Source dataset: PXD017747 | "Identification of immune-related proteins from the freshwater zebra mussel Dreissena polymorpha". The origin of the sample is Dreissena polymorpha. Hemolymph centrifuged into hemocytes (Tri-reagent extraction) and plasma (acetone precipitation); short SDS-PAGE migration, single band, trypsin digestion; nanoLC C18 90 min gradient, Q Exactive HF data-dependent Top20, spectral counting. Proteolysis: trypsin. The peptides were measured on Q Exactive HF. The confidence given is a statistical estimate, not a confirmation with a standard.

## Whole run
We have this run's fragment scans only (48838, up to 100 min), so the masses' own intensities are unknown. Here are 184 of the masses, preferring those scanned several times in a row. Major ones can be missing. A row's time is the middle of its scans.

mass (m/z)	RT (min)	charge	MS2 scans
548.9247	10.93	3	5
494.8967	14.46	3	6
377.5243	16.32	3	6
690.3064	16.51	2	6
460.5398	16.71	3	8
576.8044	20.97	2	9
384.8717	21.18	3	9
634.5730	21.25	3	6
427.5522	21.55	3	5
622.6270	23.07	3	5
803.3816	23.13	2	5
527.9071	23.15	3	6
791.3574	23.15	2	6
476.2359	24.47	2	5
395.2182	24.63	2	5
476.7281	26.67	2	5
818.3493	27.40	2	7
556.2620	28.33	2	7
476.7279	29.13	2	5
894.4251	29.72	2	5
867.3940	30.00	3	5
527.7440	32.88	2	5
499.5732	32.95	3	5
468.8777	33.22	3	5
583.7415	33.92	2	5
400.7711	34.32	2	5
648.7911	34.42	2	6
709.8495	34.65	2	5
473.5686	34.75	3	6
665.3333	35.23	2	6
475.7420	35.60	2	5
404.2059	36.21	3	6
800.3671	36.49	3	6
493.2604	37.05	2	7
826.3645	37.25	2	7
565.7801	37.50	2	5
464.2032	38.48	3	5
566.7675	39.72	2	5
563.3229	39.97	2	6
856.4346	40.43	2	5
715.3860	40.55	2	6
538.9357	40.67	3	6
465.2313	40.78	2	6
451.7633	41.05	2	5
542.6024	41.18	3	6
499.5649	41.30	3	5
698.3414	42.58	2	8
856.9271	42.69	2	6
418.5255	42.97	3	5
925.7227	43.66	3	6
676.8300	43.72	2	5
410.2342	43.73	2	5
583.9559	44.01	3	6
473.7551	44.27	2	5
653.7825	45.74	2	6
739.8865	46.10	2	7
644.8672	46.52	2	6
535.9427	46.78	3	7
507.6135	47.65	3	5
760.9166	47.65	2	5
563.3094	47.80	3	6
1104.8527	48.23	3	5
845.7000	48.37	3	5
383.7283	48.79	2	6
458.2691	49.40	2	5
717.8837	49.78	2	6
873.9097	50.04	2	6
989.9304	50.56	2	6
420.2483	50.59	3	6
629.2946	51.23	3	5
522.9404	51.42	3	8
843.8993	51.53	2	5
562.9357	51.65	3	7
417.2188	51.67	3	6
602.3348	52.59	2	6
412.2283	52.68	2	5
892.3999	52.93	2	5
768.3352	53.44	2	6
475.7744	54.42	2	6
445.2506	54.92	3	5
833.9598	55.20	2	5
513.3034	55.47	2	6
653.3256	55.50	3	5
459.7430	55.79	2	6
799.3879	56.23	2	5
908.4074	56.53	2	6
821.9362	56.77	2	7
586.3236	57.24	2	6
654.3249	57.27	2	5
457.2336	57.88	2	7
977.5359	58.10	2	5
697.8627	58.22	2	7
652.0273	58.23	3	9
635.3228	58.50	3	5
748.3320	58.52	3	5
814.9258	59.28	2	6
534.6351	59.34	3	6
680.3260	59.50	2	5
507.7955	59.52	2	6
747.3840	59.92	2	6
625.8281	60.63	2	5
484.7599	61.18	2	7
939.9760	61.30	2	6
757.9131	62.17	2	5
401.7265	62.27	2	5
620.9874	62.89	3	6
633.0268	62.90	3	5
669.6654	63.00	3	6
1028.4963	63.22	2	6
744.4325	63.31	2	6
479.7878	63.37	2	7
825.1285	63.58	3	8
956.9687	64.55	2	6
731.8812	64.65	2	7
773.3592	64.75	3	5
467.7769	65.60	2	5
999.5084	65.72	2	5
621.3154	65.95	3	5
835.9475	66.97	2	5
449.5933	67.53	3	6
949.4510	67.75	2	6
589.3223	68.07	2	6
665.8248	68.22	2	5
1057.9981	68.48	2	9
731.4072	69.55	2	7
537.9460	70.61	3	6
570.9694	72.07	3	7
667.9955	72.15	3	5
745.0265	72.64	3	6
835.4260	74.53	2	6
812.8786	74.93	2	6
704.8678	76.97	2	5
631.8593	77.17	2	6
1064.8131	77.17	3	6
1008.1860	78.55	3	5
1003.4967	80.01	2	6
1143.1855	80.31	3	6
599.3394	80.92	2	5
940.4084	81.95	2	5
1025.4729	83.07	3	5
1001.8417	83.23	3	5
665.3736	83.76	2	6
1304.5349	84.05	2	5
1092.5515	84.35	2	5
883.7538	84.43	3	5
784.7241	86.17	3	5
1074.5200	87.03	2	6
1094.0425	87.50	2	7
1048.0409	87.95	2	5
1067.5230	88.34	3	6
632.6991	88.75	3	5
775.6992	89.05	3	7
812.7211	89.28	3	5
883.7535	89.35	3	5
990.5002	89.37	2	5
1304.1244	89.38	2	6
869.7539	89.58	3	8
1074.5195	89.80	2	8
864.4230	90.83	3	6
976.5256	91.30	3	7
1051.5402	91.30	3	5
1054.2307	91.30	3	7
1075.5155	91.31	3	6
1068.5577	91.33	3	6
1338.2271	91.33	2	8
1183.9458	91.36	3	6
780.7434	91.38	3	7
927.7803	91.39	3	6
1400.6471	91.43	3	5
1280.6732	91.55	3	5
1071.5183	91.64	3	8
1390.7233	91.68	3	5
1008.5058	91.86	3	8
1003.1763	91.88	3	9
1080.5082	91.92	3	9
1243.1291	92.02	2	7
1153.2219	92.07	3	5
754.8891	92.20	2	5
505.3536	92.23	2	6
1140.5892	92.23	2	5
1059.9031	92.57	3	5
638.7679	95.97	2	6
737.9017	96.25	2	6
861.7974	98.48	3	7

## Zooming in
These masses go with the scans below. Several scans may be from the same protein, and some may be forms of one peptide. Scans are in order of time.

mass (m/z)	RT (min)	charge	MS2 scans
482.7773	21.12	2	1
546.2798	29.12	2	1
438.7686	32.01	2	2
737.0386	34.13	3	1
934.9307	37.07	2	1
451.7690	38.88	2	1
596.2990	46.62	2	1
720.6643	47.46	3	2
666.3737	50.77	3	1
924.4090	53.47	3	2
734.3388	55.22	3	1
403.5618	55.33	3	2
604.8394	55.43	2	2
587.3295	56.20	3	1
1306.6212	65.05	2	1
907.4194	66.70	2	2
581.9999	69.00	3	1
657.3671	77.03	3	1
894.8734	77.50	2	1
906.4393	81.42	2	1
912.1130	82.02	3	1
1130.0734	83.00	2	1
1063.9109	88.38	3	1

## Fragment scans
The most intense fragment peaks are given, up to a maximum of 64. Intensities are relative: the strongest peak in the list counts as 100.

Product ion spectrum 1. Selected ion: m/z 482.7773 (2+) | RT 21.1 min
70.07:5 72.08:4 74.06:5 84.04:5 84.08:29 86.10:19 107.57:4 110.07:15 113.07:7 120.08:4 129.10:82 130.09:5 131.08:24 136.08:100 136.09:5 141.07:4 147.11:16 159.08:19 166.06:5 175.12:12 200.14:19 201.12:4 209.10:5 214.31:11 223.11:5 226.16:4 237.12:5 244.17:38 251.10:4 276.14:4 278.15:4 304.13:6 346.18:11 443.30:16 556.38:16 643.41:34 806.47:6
Candidate: GTYSLAKPK [secure]
What each peak is: 70.07 (immonium P), 74.06 (immonium T), 84.08 (immonium K-NH3), 86.10 (immonium L/I), 129.10 (y1-H2O), 130.09 (y1-NH3), 131.08 (a2), 136.08 (immonium Y), 141.07 (b2-H2O), 147.11 (y1), 159.08 (b2), 200.14 (int. AK), 201.12 (int. SL), 223.11 (int. YS-CO), 226.16 (y2-H2O), 244.17 (y2), 251.10 (int. YS), 304.13 (b3-H2O), 443.30 (y4), 556.38 (y5), 643.41 (y6), 806.47 (y7)

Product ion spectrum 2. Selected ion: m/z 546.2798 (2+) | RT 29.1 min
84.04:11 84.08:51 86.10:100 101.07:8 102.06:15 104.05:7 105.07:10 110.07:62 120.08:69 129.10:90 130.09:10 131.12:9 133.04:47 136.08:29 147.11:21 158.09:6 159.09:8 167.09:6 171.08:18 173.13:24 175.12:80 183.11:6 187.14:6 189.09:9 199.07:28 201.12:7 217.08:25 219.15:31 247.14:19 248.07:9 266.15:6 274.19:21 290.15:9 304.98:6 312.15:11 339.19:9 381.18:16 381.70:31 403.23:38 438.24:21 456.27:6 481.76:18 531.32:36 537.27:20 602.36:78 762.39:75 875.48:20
Candidate: ESLC[+57.0215]AKLDR [secure]
What each peak is: 84.04 (immonium E-H2O), 84.08 (immonium K-NH3), 86.10 (immonium L/I), 102.06 (a1), 133.04 (immonium C(cam)), 158.09 (y1-NH3), 173.13 (int. SL-CO), 175.12 (y1), 183.11 (int. SL-H2O), 189.09 (a2), 199.07 (b2-H2O), 201.12 (int. SL), 217.08 (b2), 290.15 (y2), 312.15 (b3-H2O), 381.70 (y6²⁺), 403.23 (y3), 438.24 (y7²⁺), 481.76 (y8²⁺), 531.32 (y4), 537.27 (parent-H2O²⁺), 602.36 (y5), 762.39 (y6), 875.48 (y7)

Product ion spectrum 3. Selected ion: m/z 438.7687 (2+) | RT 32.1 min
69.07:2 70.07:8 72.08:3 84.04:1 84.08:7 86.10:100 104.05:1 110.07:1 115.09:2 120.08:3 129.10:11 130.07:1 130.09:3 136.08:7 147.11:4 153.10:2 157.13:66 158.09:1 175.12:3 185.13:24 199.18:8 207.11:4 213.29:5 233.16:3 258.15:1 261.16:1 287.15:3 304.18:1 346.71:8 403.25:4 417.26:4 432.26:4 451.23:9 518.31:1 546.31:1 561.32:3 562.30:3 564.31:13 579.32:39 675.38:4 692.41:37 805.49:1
Candidate: ALIFREK [probable]
What each peak is: 84.04 (immonium E-H2O), 84.08 (immonium K-NH3), 86.10 (immonium L/I), 120.08 (immonium F), 129.10 (y1-H2O), 130.09 (y1-NH3), 147.11 (y1), 157.13 (a2), 185.13 (b2), 233.16 (int. IF-CO), 258.15 (y2-H2O), 261.16 (int. IF), 304.18 (int. FR), 346.71 (y5²⁺), 403.25 (y6²⁺), 417.26 (int. IFR), 432.26 (y3), 546.31 (int. IFRE), 561.32 (y4-H2O), 562.30 (y4-NH3), 579.32 (y4), 675.38 (y5-NH3), 692.41 (y5), 805.49 (y6)

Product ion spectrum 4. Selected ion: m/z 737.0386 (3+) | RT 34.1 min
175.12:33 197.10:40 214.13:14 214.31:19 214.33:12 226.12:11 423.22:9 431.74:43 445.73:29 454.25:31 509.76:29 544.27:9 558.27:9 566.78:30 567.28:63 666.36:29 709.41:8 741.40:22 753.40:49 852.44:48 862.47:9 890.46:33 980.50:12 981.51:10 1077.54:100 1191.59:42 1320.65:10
Candidate: GRPISQNHQNPQWVTQYR [secure]
What each peak is: 175.12 (y1), 197.10 (b2-NH3), 214.13 (b2), 226.12 (int. PQ), 445.73 (b8²⁺), 509.76 (b9²⁺), 558.27 (b10-NH3²⁺), 566.78 (b10²⁺), 567.28 (y4), 666.36 (y5), 753.40 (b7), 852.44 (y6), 862.47 (a8), 890.46 (b8), 980.50 (y7), 1077.54 (y8), 1191.59 (y9)

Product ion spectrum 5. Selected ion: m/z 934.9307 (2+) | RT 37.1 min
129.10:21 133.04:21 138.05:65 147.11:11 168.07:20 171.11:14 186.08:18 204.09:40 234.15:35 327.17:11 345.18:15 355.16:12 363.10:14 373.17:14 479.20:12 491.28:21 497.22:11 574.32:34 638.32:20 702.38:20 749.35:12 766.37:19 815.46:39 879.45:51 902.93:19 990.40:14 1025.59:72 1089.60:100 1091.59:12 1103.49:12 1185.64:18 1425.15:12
Candidate: LGSDC[+57.0215]SC[+57.0215]PILQM[+15.9949]KESK [secure]
What each peak is: 129.10 (y1-H2O), 133.04 (immonium C(cam)), 147.11 (y1), 171.11 (b2), 234.15 (y2), 345.18 (y3-H2O), 355.16 (b4-H2O), 363.10 (int. SDC[+57.0215]), 373.17 (b4), 491.28 (y4), 574.32 (y5-CH4SO), 638.32 (y5), 702.38 (y6-CH4SO), 749.35 (y6-NH3), 766.37 (y6), 815.46 (y7-CH4SO), 879.45 (y7), 902.93 (parent-CH4SO²⁺), 990.40 (b9), 1025.59 (y9-CH4SO), 1089.60 (y9), 1103.49 (b10)

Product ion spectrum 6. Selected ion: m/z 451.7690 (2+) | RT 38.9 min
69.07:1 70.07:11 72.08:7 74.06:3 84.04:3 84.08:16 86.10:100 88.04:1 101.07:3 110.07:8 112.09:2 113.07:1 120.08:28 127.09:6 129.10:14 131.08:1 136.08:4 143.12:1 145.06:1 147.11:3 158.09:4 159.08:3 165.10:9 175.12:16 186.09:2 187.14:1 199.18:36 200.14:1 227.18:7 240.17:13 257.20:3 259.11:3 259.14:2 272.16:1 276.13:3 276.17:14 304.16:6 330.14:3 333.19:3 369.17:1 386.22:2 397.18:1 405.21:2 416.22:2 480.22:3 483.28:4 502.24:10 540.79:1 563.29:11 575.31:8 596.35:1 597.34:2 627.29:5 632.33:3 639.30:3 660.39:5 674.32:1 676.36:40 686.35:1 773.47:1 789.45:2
Candidate: IITGIETR [secure]
What each peak is: 74.06 (immonium T), 84.04 (immonium E-H2O), 86.10 (immonium L/I), 112.09 (immonium R-NH3), 131.08 (int. TG-CO), 158.09 (y1-NH3), 159.08 (int. TG), 175.12 (y1), 199.18 (a2), 227.18 (b2), 259.14 (y2-NH3), 276.17 (y2), 386.22 (y7-H2O²⁺), 405.21 (y3), 575.31 (y5), 676.36 (y6), 789.45 (y7)

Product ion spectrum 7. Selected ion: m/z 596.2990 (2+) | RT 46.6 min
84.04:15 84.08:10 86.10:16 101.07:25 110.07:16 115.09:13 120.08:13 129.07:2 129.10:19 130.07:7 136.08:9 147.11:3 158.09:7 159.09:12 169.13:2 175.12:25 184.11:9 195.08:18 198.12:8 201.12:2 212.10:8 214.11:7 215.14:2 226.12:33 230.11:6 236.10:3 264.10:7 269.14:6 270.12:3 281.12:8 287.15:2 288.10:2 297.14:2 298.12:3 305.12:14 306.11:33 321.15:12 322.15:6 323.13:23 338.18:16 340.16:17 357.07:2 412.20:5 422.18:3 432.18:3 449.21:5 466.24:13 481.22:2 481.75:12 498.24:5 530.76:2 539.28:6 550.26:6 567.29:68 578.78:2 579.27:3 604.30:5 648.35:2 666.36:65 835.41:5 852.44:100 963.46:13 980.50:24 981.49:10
Against scan 4, this peptide measures about 1017.51 Da lighter. Shared peaks include scan 4's y1, y4, y5, y6 and y7.
Candidate: NPQWVTQYR [secure]
What each peak is: 84.04 (immonium Q-NH3), 101.07 (immonium Q), 136.08 (immonium Y), 158.09 (y1-NH3), 159.09 (immonium W), 175.12 (y1), 184.11 (a2), 195.08 (b2-NH3), 198.12 (int. PQ-CO), 201.12 (int. VT), 212.10 (b2), 226.12 (int. PQ), 230.11 (int. TQ), 321.15 (y2-NH3), 322.15 (b3-H2O), 323.13 (b3-NH3), 338.18 (y2), 340.16 (b3), 412.20 (int. PQW), 449.21 (y3-NH3), 466.24 (y3), 481.75 (y7-H2O²⁺), 530.76 (y8-NH3²⁺), 539.28 (y8²⁺), 550.26 (y4-NH3), 567.29 (y4), 648.35 (y5-H2O), 666.36 (y5), 835.41 (y6-NH3), 852.44 (y6), 963.46 (y7-NH3), 980.50 (y7)

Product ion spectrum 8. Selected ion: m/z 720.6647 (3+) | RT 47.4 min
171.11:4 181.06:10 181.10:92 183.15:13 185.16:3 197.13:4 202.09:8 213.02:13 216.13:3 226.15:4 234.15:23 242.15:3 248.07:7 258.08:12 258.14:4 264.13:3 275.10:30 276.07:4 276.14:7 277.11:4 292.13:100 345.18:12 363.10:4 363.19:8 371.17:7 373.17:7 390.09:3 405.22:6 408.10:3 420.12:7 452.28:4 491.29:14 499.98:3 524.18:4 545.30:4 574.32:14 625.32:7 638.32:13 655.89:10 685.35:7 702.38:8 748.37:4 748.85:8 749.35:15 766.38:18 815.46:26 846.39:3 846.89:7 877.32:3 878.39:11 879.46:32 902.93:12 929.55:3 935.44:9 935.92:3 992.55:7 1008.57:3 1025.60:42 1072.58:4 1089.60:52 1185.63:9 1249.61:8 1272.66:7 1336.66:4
Against scan 5, the neutral mass is about 291.13 Da heavier. Shared peaks include that scan's y2, y4, y5, y6, y7 and y9.
Candidate: YQLGSDC[+57.0215]SC[+57.0215]PILQM[+15.9949]KESK [secure]
What each peak is: 171.11 (int. LG), 216.13 (y2-H2O), 234.15 (y2), 242.15 (int. QL), 248.07 (int. C[+57.0215]S), 258.14 (int. KE), 264.13 (a2), 275.10 (b2-NH3), 276.07 (int. DC[+57.0215]), 276.14 (int. M[+15.9949]K), 292.13 (b2), 345.18 (y3-H2O), 363.10 (int. SDC[+57.0215]), 363.19 (y3), 371.17 (int. C[+57.0215]PI), 373.17 (int. LGSD), 390.09 (int. C[+57.0215]SC[+57.0215]-H2O), 405.22 (b3), 408.10 (int. C[+57.0215]SC[+57.0215]), 420.12 (int. GSDC[+57.0215]), 452.28 (int. PILQ), 491.29 (y4), 545.30 (y9²⁺), 574.32 (y5-CH4SO), 625.32 (y10²⁺), 638.32 (y5), 702.38 (y6-CH4SO), 748.37 (y6-H2O), 748.85 (y12²⁺), 749.35 (y6-NH3), 766.38 (y6), 815.46 (y7-CH4SO), 846.39 (y15-CH4SO²⁺), 846.89 (y15-CH4SO²⁺+i), 878.39 (y15²⁺), 879.46 (y7), 992.55 (y8), 1025.60 (y9-CH4SO), 1072.58 (y9-NH3), 1089.60 (y9), 1185.63 (y10-CH4SO), 1249.61 (y10), 1272.66 (y11-CH4SO), 1336.66 (y11)

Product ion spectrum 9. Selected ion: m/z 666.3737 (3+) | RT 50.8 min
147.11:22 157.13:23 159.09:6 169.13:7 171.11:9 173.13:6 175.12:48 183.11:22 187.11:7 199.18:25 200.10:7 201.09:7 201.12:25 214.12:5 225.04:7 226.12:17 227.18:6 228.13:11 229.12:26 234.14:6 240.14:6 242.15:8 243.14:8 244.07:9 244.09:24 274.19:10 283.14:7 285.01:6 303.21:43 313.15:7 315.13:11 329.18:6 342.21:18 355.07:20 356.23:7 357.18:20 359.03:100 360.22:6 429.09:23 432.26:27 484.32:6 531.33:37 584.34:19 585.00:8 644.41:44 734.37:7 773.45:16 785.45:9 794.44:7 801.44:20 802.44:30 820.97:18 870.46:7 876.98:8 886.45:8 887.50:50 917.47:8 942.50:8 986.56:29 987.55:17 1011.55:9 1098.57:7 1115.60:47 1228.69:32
Candidate: LDQAVNKLEVNELVEKR [secure]
What each peak is: 171.11 (int. AV), 175.12 (y1), 200.10 (int. QA), 201.12 (a2), 214.12 (int. VN), 229.12 (b2), 243.14 (int. NK), 244.09 (int. DQ), 303.21 (y2), 315.13 (int. DQA), 329.18 (a3), 356.23 (int. NKL), 357.18 (b3), 432.26 (y3), 531.33 (y4), 644.41 (y5), 773.45 (y6), 785.45 (y13²⁺), 820.97 (y14²⁺), 870.46 (y7-NH3), 887.50 (y7), 986.56 (y8), 1011.55 (b9), 1098.57 (y9-NH3), 1115.60 (y9), 1228.69 (y10)

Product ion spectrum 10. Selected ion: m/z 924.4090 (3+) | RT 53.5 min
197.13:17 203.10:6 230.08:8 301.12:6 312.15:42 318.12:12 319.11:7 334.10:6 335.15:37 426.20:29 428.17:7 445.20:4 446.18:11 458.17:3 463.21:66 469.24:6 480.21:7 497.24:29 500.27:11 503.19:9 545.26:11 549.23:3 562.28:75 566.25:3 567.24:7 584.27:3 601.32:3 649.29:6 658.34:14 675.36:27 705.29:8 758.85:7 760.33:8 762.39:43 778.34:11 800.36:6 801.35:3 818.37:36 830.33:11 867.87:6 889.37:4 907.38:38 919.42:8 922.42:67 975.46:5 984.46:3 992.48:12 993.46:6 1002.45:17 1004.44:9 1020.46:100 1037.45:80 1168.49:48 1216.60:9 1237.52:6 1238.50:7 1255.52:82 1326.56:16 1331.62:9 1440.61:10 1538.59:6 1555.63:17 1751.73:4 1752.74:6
Candidate: TTC[+57.0215]GTKEEIPVDNASMDC[+57.0215]SIVQC[+57.0215]R [favoured]
What each peak is: 197.13 (int. PV), 203.10 (b2), 230.08 (int. DN), 301.12 (int. DNA), 312.15 (int. PVD), 318.12 (y2-NH3), 319.11 (int. TC[+57.0215]G), 334.10 (int. SMD), 335.15 (y2), 426.20 (int. PVDN), 445.20 (y3-H2O), 446.18 (y3-NH3), 463.21 (y3), 497.24 (int. PVDNA), 500.27 (int. KEEI), 503.19 (b5-H2O), 562.28 (y4), 584.27 (int. PVDNAS), 649.29 (b6), 658.34 (y5-NH3), 675.36 (y5), 758.85 (b14²⁺), 760.33 (b7-H2O), 762.39 (y6), 778.34 (b7), 867.87 (y15-NH3²⁺), 889.37 (b8-H2O), 907.38 (b8), 922.42 (y7), 992.48 (a9), 1002.45 (b9-H2O), 1020.46 (b9), 1037.45 (y8), 1168.49 (y9), 1216.60 (b11), 1237.52 (y10-H2O), 1238.50 (y10-NH3), 1255.52 (y10), 1326.56 (y11), 1331.62 (b12), 1440.61 (y12), 1538.59 (y13-NH3), 1555.63 (y13), 1751.73 (y15), 1752.74 (y15+i)

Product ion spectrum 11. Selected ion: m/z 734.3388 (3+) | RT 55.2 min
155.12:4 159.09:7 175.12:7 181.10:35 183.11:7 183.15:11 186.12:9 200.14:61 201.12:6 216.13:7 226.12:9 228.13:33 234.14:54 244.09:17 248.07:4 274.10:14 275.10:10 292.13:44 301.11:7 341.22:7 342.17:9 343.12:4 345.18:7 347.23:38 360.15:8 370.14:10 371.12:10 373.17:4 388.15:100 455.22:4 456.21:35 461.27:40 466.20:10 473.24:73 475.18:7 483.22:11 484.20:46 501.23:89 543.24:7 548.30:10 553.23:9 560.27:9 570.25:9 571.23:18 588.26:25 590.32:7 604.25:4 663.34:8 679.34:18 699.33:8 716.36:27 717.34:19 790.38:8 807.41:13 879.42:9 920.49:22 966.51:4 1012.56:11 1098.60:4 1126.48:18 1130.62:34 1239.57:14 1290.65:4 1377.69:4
Against scan 8, this peptide measures about 41.02 Da heavier. Shared peaks include scan 8's b2 and y2. Moved by the same mass: that scan's y5 to 679.34, y6 to 807.41, y7 to 920.49, y9 to 1130.62, y10 to 1290.65.
Candidate: YQLGSDC[+57.0215]SC[+57.0215]PILQMK[+57.0215]ESK [favoured]
What each peak is: 216.13 (y2-H2O), 234.14 (y2), 275.10 (b2-NH3), 292.13 (b2), 345.18 (y3-H2O), 548.30 (y4), 679.34 (y5), 790.38 (y6-NH3), 807.41 (y6), 920.49 (y7), 1130.62 (y9), 1290.65 (y10), 1377.69 (y11)

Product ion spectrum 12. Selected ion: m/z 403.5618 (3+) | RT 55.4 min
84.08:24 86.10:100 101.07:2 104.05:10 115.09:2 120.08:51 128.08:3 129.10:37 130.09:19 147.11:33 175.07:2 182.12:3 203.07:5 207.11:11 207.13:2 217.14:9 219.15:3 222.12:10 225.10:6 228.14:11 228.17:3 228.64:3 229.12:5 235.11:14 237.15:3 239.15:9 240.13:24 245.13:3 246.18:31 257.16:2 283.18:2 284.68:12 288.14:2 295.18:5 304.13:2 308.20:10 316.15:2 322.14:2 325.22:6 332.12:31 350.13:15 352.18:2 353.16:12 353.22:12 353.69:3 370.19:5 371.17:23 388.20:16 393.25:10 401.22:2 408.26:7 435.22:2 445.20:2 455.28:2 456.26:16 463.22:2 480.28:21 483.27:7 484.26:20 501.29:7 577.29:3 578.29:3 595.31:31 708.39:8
Candidate: QKMILDSFVK [secure]
What each peak is: 84.08 (immonium K-NH3), 86.10 (immonium L/I), 101.07 (a1), 104.05 (immonium M), 129.10 (y1-H2O), 130.09 (y1-NH3), 147.11 (y1), 175.07 (int. DS-CO), 203.07 (int. DS), 207.11 (int. SF-CO), 217.14 (int. MI-CO), 228.17 (y2-H2O), 229.12 (int. LD), 235.11 (int. SF), 239.15 (b2-H2O), 240.13 (b2-NH3), 245.13 (int. MI), 246.18 (y2), 257.16 (b2), 316.15 (int. LDS), 332.12 (int. DSF-H2O), 350.13 (int. DSF), 370.19 (b3-H2O), 371.17 (b3-NH3), 388.20 (b3), 393.25 (y3), 463.22 (int. LDSF), 480.28 (y4), 483.27 (b4-H2O), 484.26 (b4-NH3), 501.29 (b4), 577.29 (y5-H2O), 595.31 (y5), 708.39 (y6)

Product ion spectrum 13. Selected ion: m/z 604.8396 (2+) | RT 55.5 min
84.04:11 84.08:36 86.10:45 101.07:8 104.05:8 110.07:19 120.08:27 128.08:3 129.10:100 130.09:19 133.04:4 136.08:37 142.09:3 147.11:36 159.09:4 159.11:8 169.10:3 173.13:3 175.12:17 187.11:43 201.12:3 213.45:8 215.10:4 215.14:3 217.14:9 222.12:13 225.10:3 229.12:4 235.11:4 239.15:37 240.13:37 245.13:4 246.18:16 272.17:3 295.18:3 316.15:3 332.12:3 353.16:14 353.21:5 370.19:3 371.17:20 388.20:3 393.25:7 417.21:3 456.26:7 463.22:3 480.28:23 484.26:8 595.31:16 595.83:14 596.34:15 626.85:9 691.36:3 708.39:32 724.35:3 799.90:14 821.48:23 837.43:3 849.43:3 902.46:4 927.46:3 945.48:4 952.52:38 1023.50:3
Same neutral mass as scan 12, at another charge and at about the same time. Shared peaks include that scan's b3, y1, y2, y3, y4, y5 and y6.
Candidate: QKMILDSFVK [secure]
What each peak is: 84.04 (immonium Q-NH3), 84.08 (immonium K-NH3), 86.10 (immonium L/I), 101.07 (a1), 104.05 (immonium M), 120.08 (immonium F), 129.10 (y1-H2O), 130.09 (y1-NH3), 147.11 (y1), 201.12 (int. LD-CO), 217.14 (int. MI-CO), 229.12 (int. LD), 235.11 (int. SF), 239.15 (b2-H2O), 240.13 (b2-NH3), 245.13 (int. MI), 246.18 (y2), 316.15 (int. LDS), 370.19 (b3-H2O), 371.17 (b3-NH3), 388.20 (b3), 393.25 (y3), 463.22 (int. LDSF), 480.28 (y4), 595.31 (y5), 595.83 (parent-H2O²⁺), 596.34 (parent-H2O²⁺+i), 691.36 (y6-NH3), 708.39 (y6), 821.48 (y7), 945.48 (b8-H2O), 952.52 (y8)

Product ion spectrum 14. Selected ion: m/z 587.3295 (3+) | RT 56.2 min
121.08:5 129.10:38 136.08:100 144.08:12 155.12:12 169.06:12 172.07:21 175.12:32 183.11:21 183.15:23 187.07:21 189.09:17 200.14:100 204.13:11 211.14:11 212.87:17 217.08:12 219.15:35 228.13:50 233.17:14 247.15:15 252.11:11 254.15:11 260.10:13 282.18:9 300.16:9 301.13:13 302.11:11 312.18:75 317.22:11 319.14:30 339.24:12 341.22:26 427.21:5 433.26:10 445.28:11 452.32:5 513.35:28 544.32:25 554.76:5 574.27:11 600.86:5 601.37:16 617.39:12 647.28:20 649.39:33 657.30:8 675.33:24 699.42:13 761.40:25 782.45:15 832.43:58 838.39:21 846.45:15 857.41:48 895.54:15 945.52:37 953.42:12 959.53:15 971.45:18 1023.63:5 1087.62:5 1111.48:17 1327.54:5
Candidate: EGIYPIKIM[+15.9949]ADLRPK [secure]
What each peak is: 129.10 (y1-H2O), 136.08 (immonium Y), 169.06 (b2-H2O), 187.07 (b2), 300.16 (b3), 339.24 (int. PIK), 452.32 (int. PIKI), 513.35 (y4), 544.32 (y9²⁺), 600.86 (y10²⁺), 617.39 (y11-CH4SO²⁺), 649.39 (y11²⁺), 699.42 (y6), 782.45 (y7-CH4SO), 846.45 (y7), 959.53 (y8), 1023.63 (y9-CH4SO), 1087.62 (y9)
Probable co-eluting peptide: NGFISEGTDYTFDHR [z=3] - 172.07 (b2), 175.12 (y1), 312.18 (y2), 319.14 (b3), 427.21 (y3), 574.27 (y4), 838.39 (y6), 953.42 (y7), 1111.48 (y9)

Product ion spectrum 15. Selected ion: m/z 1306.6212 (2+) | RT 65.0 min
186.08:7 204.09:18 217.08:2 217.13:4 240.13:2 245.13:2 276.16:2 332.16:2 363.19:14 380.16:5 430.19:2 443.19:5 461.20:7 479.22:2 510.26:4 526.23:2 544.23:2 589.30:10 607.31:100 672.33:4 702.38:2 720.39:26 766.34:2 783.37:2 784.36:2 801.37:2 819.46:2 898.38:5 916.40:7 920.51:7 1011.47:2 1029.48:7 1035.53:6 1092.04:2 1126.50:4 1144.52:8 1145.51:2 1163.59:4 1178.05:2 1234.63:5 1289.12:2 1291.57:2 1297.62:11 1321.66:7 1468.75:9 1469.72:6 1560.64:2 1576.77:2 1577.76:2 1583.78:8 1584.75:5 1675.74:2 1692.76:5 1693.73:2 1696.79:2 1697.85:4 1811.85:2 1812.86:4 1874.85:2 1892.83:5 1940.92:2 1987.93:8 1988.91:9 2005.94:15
Candidate: EKGDNKEDIDFSAQDTVLPFSEK [secure]
What each peak is: 217.08 (int. DT), 217.13 (int. PF-CO), 240.13 (b2-H2O), 245.13 (int. PF), 276.16 (y2), 332.16 (int. PFS), 363.19 (y3), 430.19 (b4), 461.20 (int. PFSE), 510.26 (y4), 526.23 (b5-H2O), 544.23 (b5), 589.30 (y5-H2O), 607.31 (y5), 672.33 (b6), 702.38 (y6-H2O), 720.39 (y6), 783.37 (b7-H2O), 801.37 (b7), 819.46 (y7), 898.38 (b8-H2O), 916.40 (b8), 920.51 (y8), 1011.47 (b9-H2O), 1029.48 (b9), 1035.53 (y9), 1092.04 (y19²⁺), 1126.50 (b10-H2O), 1144.52 (b10), 1163.59 (y10), 1178.05 (y21²⁺), 1234.63 (y11), 1291.57 (b11), 1297.62 (parent-H2O²⁺), 1321.66 (y12), 1468.75 (y13), 1583.78 (y14), 1675.74 (b15-NH3), 1692.76 (b15), 1811.85 (y16), 1812.86 (y16+i), 1874.85 (b17-H2O), 1892.83 (b17), 1940.92 (y17), 1987.93 (b18-H2O), 1988.91 (b18-NH3), 2005.94 (b18)

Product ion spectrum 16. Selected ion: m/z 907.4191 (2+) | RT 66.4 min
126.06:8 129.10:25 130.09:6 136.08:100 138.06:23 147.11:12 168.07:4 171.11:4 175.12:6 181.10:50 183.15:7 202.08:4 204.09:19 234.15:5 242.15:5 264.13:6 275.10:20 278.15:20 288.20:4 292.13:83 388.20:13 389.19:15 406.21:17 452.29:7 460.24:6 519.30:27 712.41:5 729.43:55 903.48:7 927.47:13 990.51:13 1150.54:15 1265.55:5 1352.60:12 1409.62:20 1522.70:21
Compared with scan 8, the neutral mass is about 346.15 Da lighter. Shared peaks include that scan's b2. Shifted by that mass: scan 8's y10 to 903.48 (y7 here), y11 to 990.51 (y8 here).
Candidate: YQLGSDC[+57.0215]SC[+71.0371]PILQMK [probable]
What each peak is: 129.10 (y1-H2O), 130.09 (y1-NH3), 136.08 (immonium Y), 147.11 (y1), 171.11 (int. LG), 242.15 (int. QL), 264.13 (a2), 275.10 (b2-NH3), 278.15 (y2), 292.13 (b2), 388.20 (y3-H2O), 389.19 (y3-NH3), 406.21 (y3), 452.29 (int. PILQ), 519.30 (y4), 712.41 (y6-NH3), 729.43 (y6), 903.48 (y7), 990.51 (y8), 1150.54 (y9), 1265.55 (y10), 1352.60 (y11), 1409.62 (y12), 1522.70 (y13)

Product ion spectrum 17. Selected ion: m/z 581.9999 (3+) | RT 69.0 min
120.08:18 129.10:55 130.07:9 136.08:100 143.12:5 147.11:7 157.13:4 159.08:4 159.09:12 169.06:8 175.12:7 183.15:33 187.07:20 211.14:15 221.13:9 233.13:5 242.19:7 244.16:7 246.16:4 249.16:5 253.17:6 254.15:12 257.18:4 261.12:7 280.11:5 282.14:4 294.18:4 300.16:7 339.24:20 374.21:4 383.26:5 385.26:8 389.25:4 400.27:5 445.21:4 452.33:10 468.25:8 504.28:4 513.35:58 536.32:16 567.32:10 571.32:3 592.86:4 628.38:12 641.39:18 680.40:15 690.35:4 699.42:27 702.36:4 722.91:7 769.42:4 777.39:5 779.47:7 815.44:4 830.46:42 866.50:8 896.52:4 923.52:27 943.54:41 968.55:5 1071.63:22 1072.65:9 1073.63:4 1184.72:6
Against scan 14, the neutral mass is about 15.99 Da lighter. Shared peaks include that scan's b2, b3, y4 and y6. Moved by the same mass, divided by the ion's charge: scan 14's y7 to 830.46, y8 to 943.54, y9 to 1071.63, y9²⁺ to 536.32, y10²⁺ to 592.86.
Candidate: EGIYPIKIMADLRPK [secure]
What each peak is: 129.10 (y1-H2O), 136.08 (immonium Y), 147.11 (y1), 159.08 (a2), 169.06 (b2-H2O), 183.15 (int. PI-CO), 187.07 (b2), 211.14 (int. PI), 233.13 (int. YP-CO), 242.19 (int. IK), 244.16 (y2), 257.18 (y4²⁺), 261.12 (int. YP), 282.14 (b3-H2O), 300.16 (b3), 339.24 (int. PIK), 374.21 (int. IYP), 400.27 (y3), 445.21 (b4-H2O), 452.33 (int. PIKI), 513.35 (y4), 536.32 (y9²⁺), 592.86 (y10²⁺), 628.38 (y5), 641.39 (y11²⁺), 699.42 (y6), 722.91 (y12²⁺), 830.46 (y7), 896.52 (b8-H2O), 943.54 (y8), 1071.63 (y9), 1184.72 (y10)

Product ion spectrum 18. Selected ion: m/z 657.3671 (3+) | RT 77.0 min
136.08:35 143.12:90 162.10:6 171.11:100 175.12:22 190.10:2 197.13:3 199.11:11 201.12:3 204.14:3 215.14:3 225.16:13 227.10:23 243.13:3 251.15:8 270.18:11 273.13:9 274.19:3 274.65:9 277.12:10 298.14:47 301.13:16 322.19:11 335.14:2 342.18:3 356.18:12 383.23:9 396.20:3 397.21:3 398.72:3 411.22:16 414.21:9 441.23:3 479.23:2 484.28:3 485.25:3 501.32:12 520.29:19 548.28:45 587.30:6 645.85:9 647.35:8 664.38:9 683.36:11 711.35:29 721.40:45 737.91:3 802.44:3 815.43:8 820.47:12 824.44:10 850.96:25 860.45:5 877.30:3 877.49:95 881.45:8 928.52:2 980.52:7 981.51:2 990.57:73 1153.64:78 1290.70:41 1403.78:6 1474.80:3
Candidate: AVVPEALHYIGVGYNIVR [secure]
What each peak is: 136.08 (immonium Y), 143.12 (a2), 171.11 (b2), 175.12 (y1), 197.13 (int. VP), 199.11 (int. PE-CO), 227.10 (int. PE), 251.15 (int. LH), 270.18 (b3), 273.13 (int. HY-CO), 274.19 (y2), 298.14 (int. PEA), 301.13 (int. HY), 322.19 (int. ALH), 335.14 (int. GYN), 397.21 (int. VPEA), 411.22 (int. PEAL), 414.21 (int. LHY), 484.28 (y4-NH3), 485.25 (int. ALHY), 501.32 (y4), 548.28 (int. PEALH), 645.85 (y11²⁺), 647.35 (y5-NH3), 664.38 (y5), 711.35 (int. PEALHY), 721.40 (y6), 737.91 (y13²⁺), 802.44 (y14²⁺), 820.47 (y7), 850.96 (y15²⁺), 860.45 (y8-NH3), 877.49 (y8), 980.52 (b9), 990.57 (y9), 1153.64 (y10), 1290.70 (y11), 1403.78 (y12), 1474.80 (y13)

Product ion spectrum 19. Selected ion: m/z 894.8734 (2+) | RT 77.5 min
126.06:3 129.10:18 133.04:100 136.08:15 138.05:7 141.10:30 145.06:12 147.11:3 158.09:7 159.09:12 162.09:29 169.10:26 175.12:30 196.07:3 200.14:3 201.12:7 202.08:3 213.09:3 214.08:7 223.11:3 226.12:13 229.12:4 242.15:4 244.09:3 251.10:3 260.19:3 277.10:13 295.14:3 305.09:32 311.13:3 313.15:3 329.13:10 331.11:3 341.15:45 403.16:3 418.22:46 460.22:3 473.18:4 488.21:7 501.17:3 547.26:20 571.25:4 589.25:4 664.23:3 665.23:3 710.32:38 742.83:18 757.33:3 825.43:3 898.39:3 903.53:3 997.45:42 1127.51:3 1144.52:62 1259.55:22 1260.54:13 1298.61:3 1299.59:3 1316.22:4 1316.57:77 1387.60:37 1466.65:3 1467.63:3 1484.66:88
Candidate: SGC[+57.0215]PAGDFTWYEGWR [secure]
What each peak is: 133.04 (immonium C(cam)), 136.08 (immonium Y), 141.10 (int. PA-CO), 145.06 (b2), 158.09 (y1-NH3), 159.09 (immonium W), 169.10 (int. PA), 175.12 (y1), 226.12 (int. PAG), 244.09 (int. AGD), 277.10 (a3), 305.09 (b3), 329.13 (int. C[+57.0215]PA), 341.15 (int. PAGD), 418.22 (y3), 473.18 (b5), 547.26 (y4), 710.32 (y5), 742.83 (y12²⁺), 997.45 (y7), 1144.52 (y8), 1259.55 (y9), 1316.57 (y10), 1387.60 (y11), 1466.65 (y12-H2O), 1467.63 (y12-NH3), 1484.66 (y12)

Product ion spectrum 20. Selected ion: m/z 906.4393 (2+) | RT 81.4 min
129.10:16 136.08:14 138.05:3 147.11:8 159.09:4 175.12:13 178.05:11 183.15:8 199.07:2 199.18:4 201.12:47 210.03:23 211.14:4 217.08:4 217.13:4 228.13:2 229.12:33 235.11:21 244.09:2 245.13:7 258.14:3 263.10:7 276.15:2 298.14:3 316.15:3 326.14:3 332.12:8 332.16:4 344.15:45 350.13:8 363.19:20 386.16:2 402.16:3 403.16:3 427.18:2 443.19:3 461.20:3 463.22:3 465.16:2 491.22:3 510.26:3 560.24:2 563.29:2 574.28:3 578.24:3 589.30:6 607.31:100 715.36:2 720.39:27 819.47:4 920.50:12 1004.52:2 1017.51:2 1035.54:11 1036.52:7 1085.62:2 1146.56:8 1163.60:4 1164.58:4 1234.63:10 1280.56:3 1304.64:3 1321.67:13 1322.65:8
Relative to scan 15, this peptide measures about 800.36 Da lighter. Shared peaks include that scan's y5, y6, y7, y8, y9, y10, y11 and y12. Shifted by that mass: scan 15's b9 to 229.12 (b2 here), b10 to 344.15 (b3 here), b11 to 491.22 (b4 here).
Candidate: DIDFSAQDTVLPFSEK [secure]
What each peak is: 129.10 (y1-H2O), 147.11 (y1), 183.15 (int. LP-CO), 199.07 (int. DT-H2O), 201.12 (a2), 211.14 (int. LP), 217.08 (int. DT), 217.13 (int. PF-CO), 229.12 (b2), 235.11 (int. FS), 244.09 (int. QD), 245.13 (int. PF), 258.14 (y2-H2O), 263.10 (int. DF), 276.15 (y2), 316.15 (a3), 326.14 (b3-H2O), 332.12 (int. DFS-H2O), 332.16 (int. PFS), 344.15 (b3), 350.13 (int. DFS), 363.19 (y3), 402.16 (int. SAQD), 461.20 (int. PFSE), 491.22 (b4), 510.26 (y4), 560.24 (b5-H2O), 578.24 (b5), 589.30 (y5-H2O), 607.31 (y5), 720.39 (y6), 819.47 (y7), 920.50 (y8), 1035.54 (y9), 1146.56 (y10-NH3), 1163.60 (y10), 1234.63 (y11), 1304.64 (y12-NH3), 1321.67 (y12)

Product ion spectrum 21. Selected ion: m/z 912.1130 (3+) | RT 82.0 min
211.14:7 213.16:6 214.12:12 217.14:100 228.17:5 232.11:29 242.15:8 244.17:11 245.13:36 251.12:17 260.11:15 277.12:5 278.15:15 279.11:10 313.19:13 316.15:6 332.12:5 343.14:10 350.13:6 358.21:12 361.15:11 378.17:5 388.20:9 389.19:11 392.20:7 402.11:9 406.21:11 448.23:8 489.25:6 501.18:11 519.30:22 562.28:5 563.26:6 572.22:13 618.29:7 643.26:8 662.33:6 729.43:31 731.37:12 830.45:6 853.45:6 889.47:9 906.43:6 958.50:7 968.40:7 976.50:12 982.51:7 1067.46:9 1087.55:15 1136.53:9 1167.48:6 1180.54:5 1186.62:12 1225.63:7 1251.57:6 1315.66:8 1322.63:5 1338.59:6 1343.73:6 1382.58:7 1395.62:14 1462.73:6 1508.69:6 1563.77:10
Candidate: MILDSFVKYQLGSDC[+57.0215]SC[+57.0215]PILQMK with an M+1 precursor [secure]
What each peak is: 211.14 (int. PI), 217.14 (a2), 228.17 (int. VK), 232.11 (int. QM-CO), 242.15 (int. QL), 245.13 (b2), 260.11 (int. QM), 278.15 (y2), 316.15 (int. LDS), 332.12 (int. DSF-H2O), 350.13 (int. DSF), 358.21 (b3), 388.20 (y3-H2O), 389.19 (y3-NH3), 406.21 (y3), 519.30 (y4), 729.43 (y6), 889.47 (y7), 958.50 (y8-H2O), 976.50 (y8), 1136.53 (y9), 1225.63 (b10), 1251.57 (y10), 1338.59 (y11), 1395.62 (y12), 1508.69 (y13)

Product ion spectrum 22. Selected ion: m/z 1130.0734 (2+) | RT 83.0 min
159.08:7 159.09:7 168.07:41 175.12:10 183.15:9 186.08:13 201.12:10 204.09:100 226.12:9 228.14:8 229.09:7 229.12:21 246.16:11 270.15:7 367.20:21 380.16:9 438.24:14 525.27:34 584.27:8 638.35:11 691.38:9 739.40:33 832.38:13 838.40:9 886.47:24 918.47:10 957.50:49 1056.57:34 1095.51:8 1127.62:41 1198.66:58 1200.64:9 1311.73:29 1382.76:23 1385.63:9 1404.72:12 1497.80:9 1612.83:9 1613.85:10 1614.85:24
Candidate: VTSSGTNNDALAAVAFTLSAGYK with an M+1 precursor [probable]; else VTSSGTNN[+0.9840]DALAAVAFTLSAGYK [outside chance]
A deamidated peptide is hard to tell from a heavier isotope of the unmodified one.
What each peak is for the first candidate: 159.08 (int. GT), 201.12 (b2), 229.09 (int. NN), 270.15 (b3-H2O), 367.20 (y3), 438.24 (y4), 525.27 (y5), 638.35 (y6), 739.40 (y7), 886.47 (y8), 957.50 (y9), 1056.57 (y10), 1127.62 (y11), 1198.66 (y12), 1311.73 (y13), 1382.76 (y14), 1497.80 (y15)

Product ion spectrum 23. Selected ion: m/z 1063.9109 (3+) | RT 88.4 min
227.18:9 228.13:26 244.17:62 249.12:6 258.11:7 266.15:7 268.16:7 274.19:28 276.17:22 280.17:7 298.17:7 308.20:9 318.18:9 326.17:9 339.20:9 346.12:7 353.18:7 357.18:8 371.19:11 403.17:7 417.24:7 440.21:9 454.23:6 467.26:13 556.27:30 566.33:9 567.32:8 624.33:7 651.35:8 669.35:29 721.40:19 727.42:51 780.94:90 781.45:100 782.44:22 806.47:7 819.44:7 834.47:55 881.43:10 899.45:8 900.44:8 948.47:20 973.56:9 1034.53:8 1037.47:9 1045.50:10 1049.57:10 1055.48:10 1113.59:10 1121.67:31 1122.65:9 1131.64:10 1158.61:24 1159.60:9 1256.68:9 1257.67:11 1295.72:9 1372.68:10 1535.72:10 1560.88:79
Candidate: NLEQAITEYPGLAGAVPPASSPLAIPVTWPK with an M+2 precursor [probable]
What each peak is: 228.13 (b2), 244.17 (y2), 266.15 (y4²⁺), 268.16 (int. PGL), 280.17 (int. SPL-H2O), 298.17 (int. SPL), 339.20 (int. PGLA), 353.18 (int. PPAS), 357.18 (b3), 371.19 (int. LEQ), 440.21 (int. PPASS), 467.26 (int. PGLAGA), 556.27 (b5), 651.35 (b6-H2O), 669.35 (b6), 727.42 (y6), 780.94 (y15²⁺), 881.43 (b8-H2O), 899.45 (b8), 1045.50 (b9-NH3), 1121.67 (y10), 1295.72 (y12), 1560.88 (y15)

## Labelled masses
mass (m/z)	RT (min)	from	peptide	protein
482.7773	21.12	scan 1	GTYSLAKPK	MACPF domain-containing protein (A0A9D3YNB1)
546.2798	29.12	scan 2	ESLC[+57.0215]AKLDR	Alpha-2-macroglobulin (A0A9D4K7I7)
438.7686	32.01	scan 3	ALIFREK	Alpha-2-macroglobulin (A0A9D4K7I7)
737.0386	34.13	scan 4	GRPISQNHQNPQWVTQYR	Uncharacterized protein (A0A9D4I7D7)
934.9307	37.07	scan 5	LGSDC[+57.0215]SC[+57.0215]PILQM[+15.9949]KESK	Alpha-2-macroglobulin (A0A9D4K7I7)
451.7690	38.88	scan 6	IITGIETR	Uncharacterized protein (A0A9D4I7D7)
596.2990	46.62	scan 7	NPQWVTQYR	Uncharacterized protein (A0A9D4I7D7)
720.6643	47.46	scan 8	YQLGSDC[+57.0215]SC[+57.0215]PILQM[+15.9949]KESK	Alpha-2-macroglobulin (A0A9D4K7I7)
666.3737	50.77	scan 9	LDQAVNKLEVNELVEKR	Uncharacterized protein (A0A9D4I7D7)
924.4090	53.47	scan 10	TTC[+57.0215]GTKEEIPVDNASMDC[+57.0215]SIVQC[+57.0215]R (uncertain)	-
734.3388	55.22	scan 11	YQLGSDC[+57.0215]SC[+57.0215]PILQMK[+57.0215]ESK (uncertain)	Alpha-2-macroglobulin (A0A9D4K7I7), if the peptide is right
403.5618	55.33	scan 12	QKMILDSFVK	Alpha-2-macroglobulin (A0A9D4K7I7)
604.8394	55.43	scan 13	QKMILDSFVK	Alpha-2-macroglobulin (A0A9D4K7I7)
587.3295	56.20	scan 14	EGIYPIKIM[+15.9949]ADLRPK	Alpha-2-macroglobulin (A0A9D4K7I7)
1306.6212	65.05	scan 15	EKGDNKEDIDFSAQDTVLPFSEK	Alpha-2-macroglobulin (A0A9D4K7I7)
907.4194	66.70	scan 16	YQLGSDC[+57.0215]SC[+71.0371]PILQMK	Alpha-2-macroglobulin (A0A9D4K7I7)
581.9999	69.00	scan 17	EGIYPIKIMADLRPK	Alpha-2-macroglobulin (A0A9D4K7I7)
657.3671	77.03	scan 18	AVVPEALHYIGVGYNIVR	MACPF domain-containing protein (A0A9D3YNB1)
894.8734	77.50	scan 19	SGC[+57.0215]PAGDFTWYEGWR	MACPF domain-containing protein (A0A9D3YNB1)
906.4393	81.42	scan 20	DIDFSAQDTVLPFSEK	Alpha-2-macroglobulin (A0A9D4K7I7)
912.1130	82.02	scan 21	MILDSFVKYQLGSDC[+57.0215]SC[+57.0215]PILQMK with an M+1 precursor	Alpha-2-macroglobulin (A0A9D4K7I7)
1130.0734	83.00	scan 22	VTSSGTNNDALAAVAFTLSAGYK with an M+1 precursor	MACPF domain-containing protein (A0A9D3YNB1)
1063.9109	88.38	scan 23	NLEQAITEYPGLAGAVPPASSPLAIPVTWPK with an M+2 precursor	MACPF domain-containing protein (A0A9D3YNB1)

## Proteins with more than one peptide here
- Scans 1, 18, 19, 22 and 23: 5 peptides of MACPF domain-containing protein (DPMN_076564, A0A9D3YNB1). These scans cover residues 18-35, 102-124 and 317-371 of its 559 residues.
- Scans 2, 3, 5, 8, 12, 13, 14, 15, 16, 17, 20 and 21: 10 peptides of Alpha-2-macroglobulin (DPMN_107739, A0A9D4K7I7). These scans cover residues 1672-1742 and 1754-1762 of its 1786 residues. Scan 11 may belong here too.
- Scans 4, 6, 7 and 9: 4 peptides of Uncharacterized protein (DPMN_184433, A0A9D4I7D7). These scans cover residues 206-222, 710-717 and 931-948 of its 1018 residues.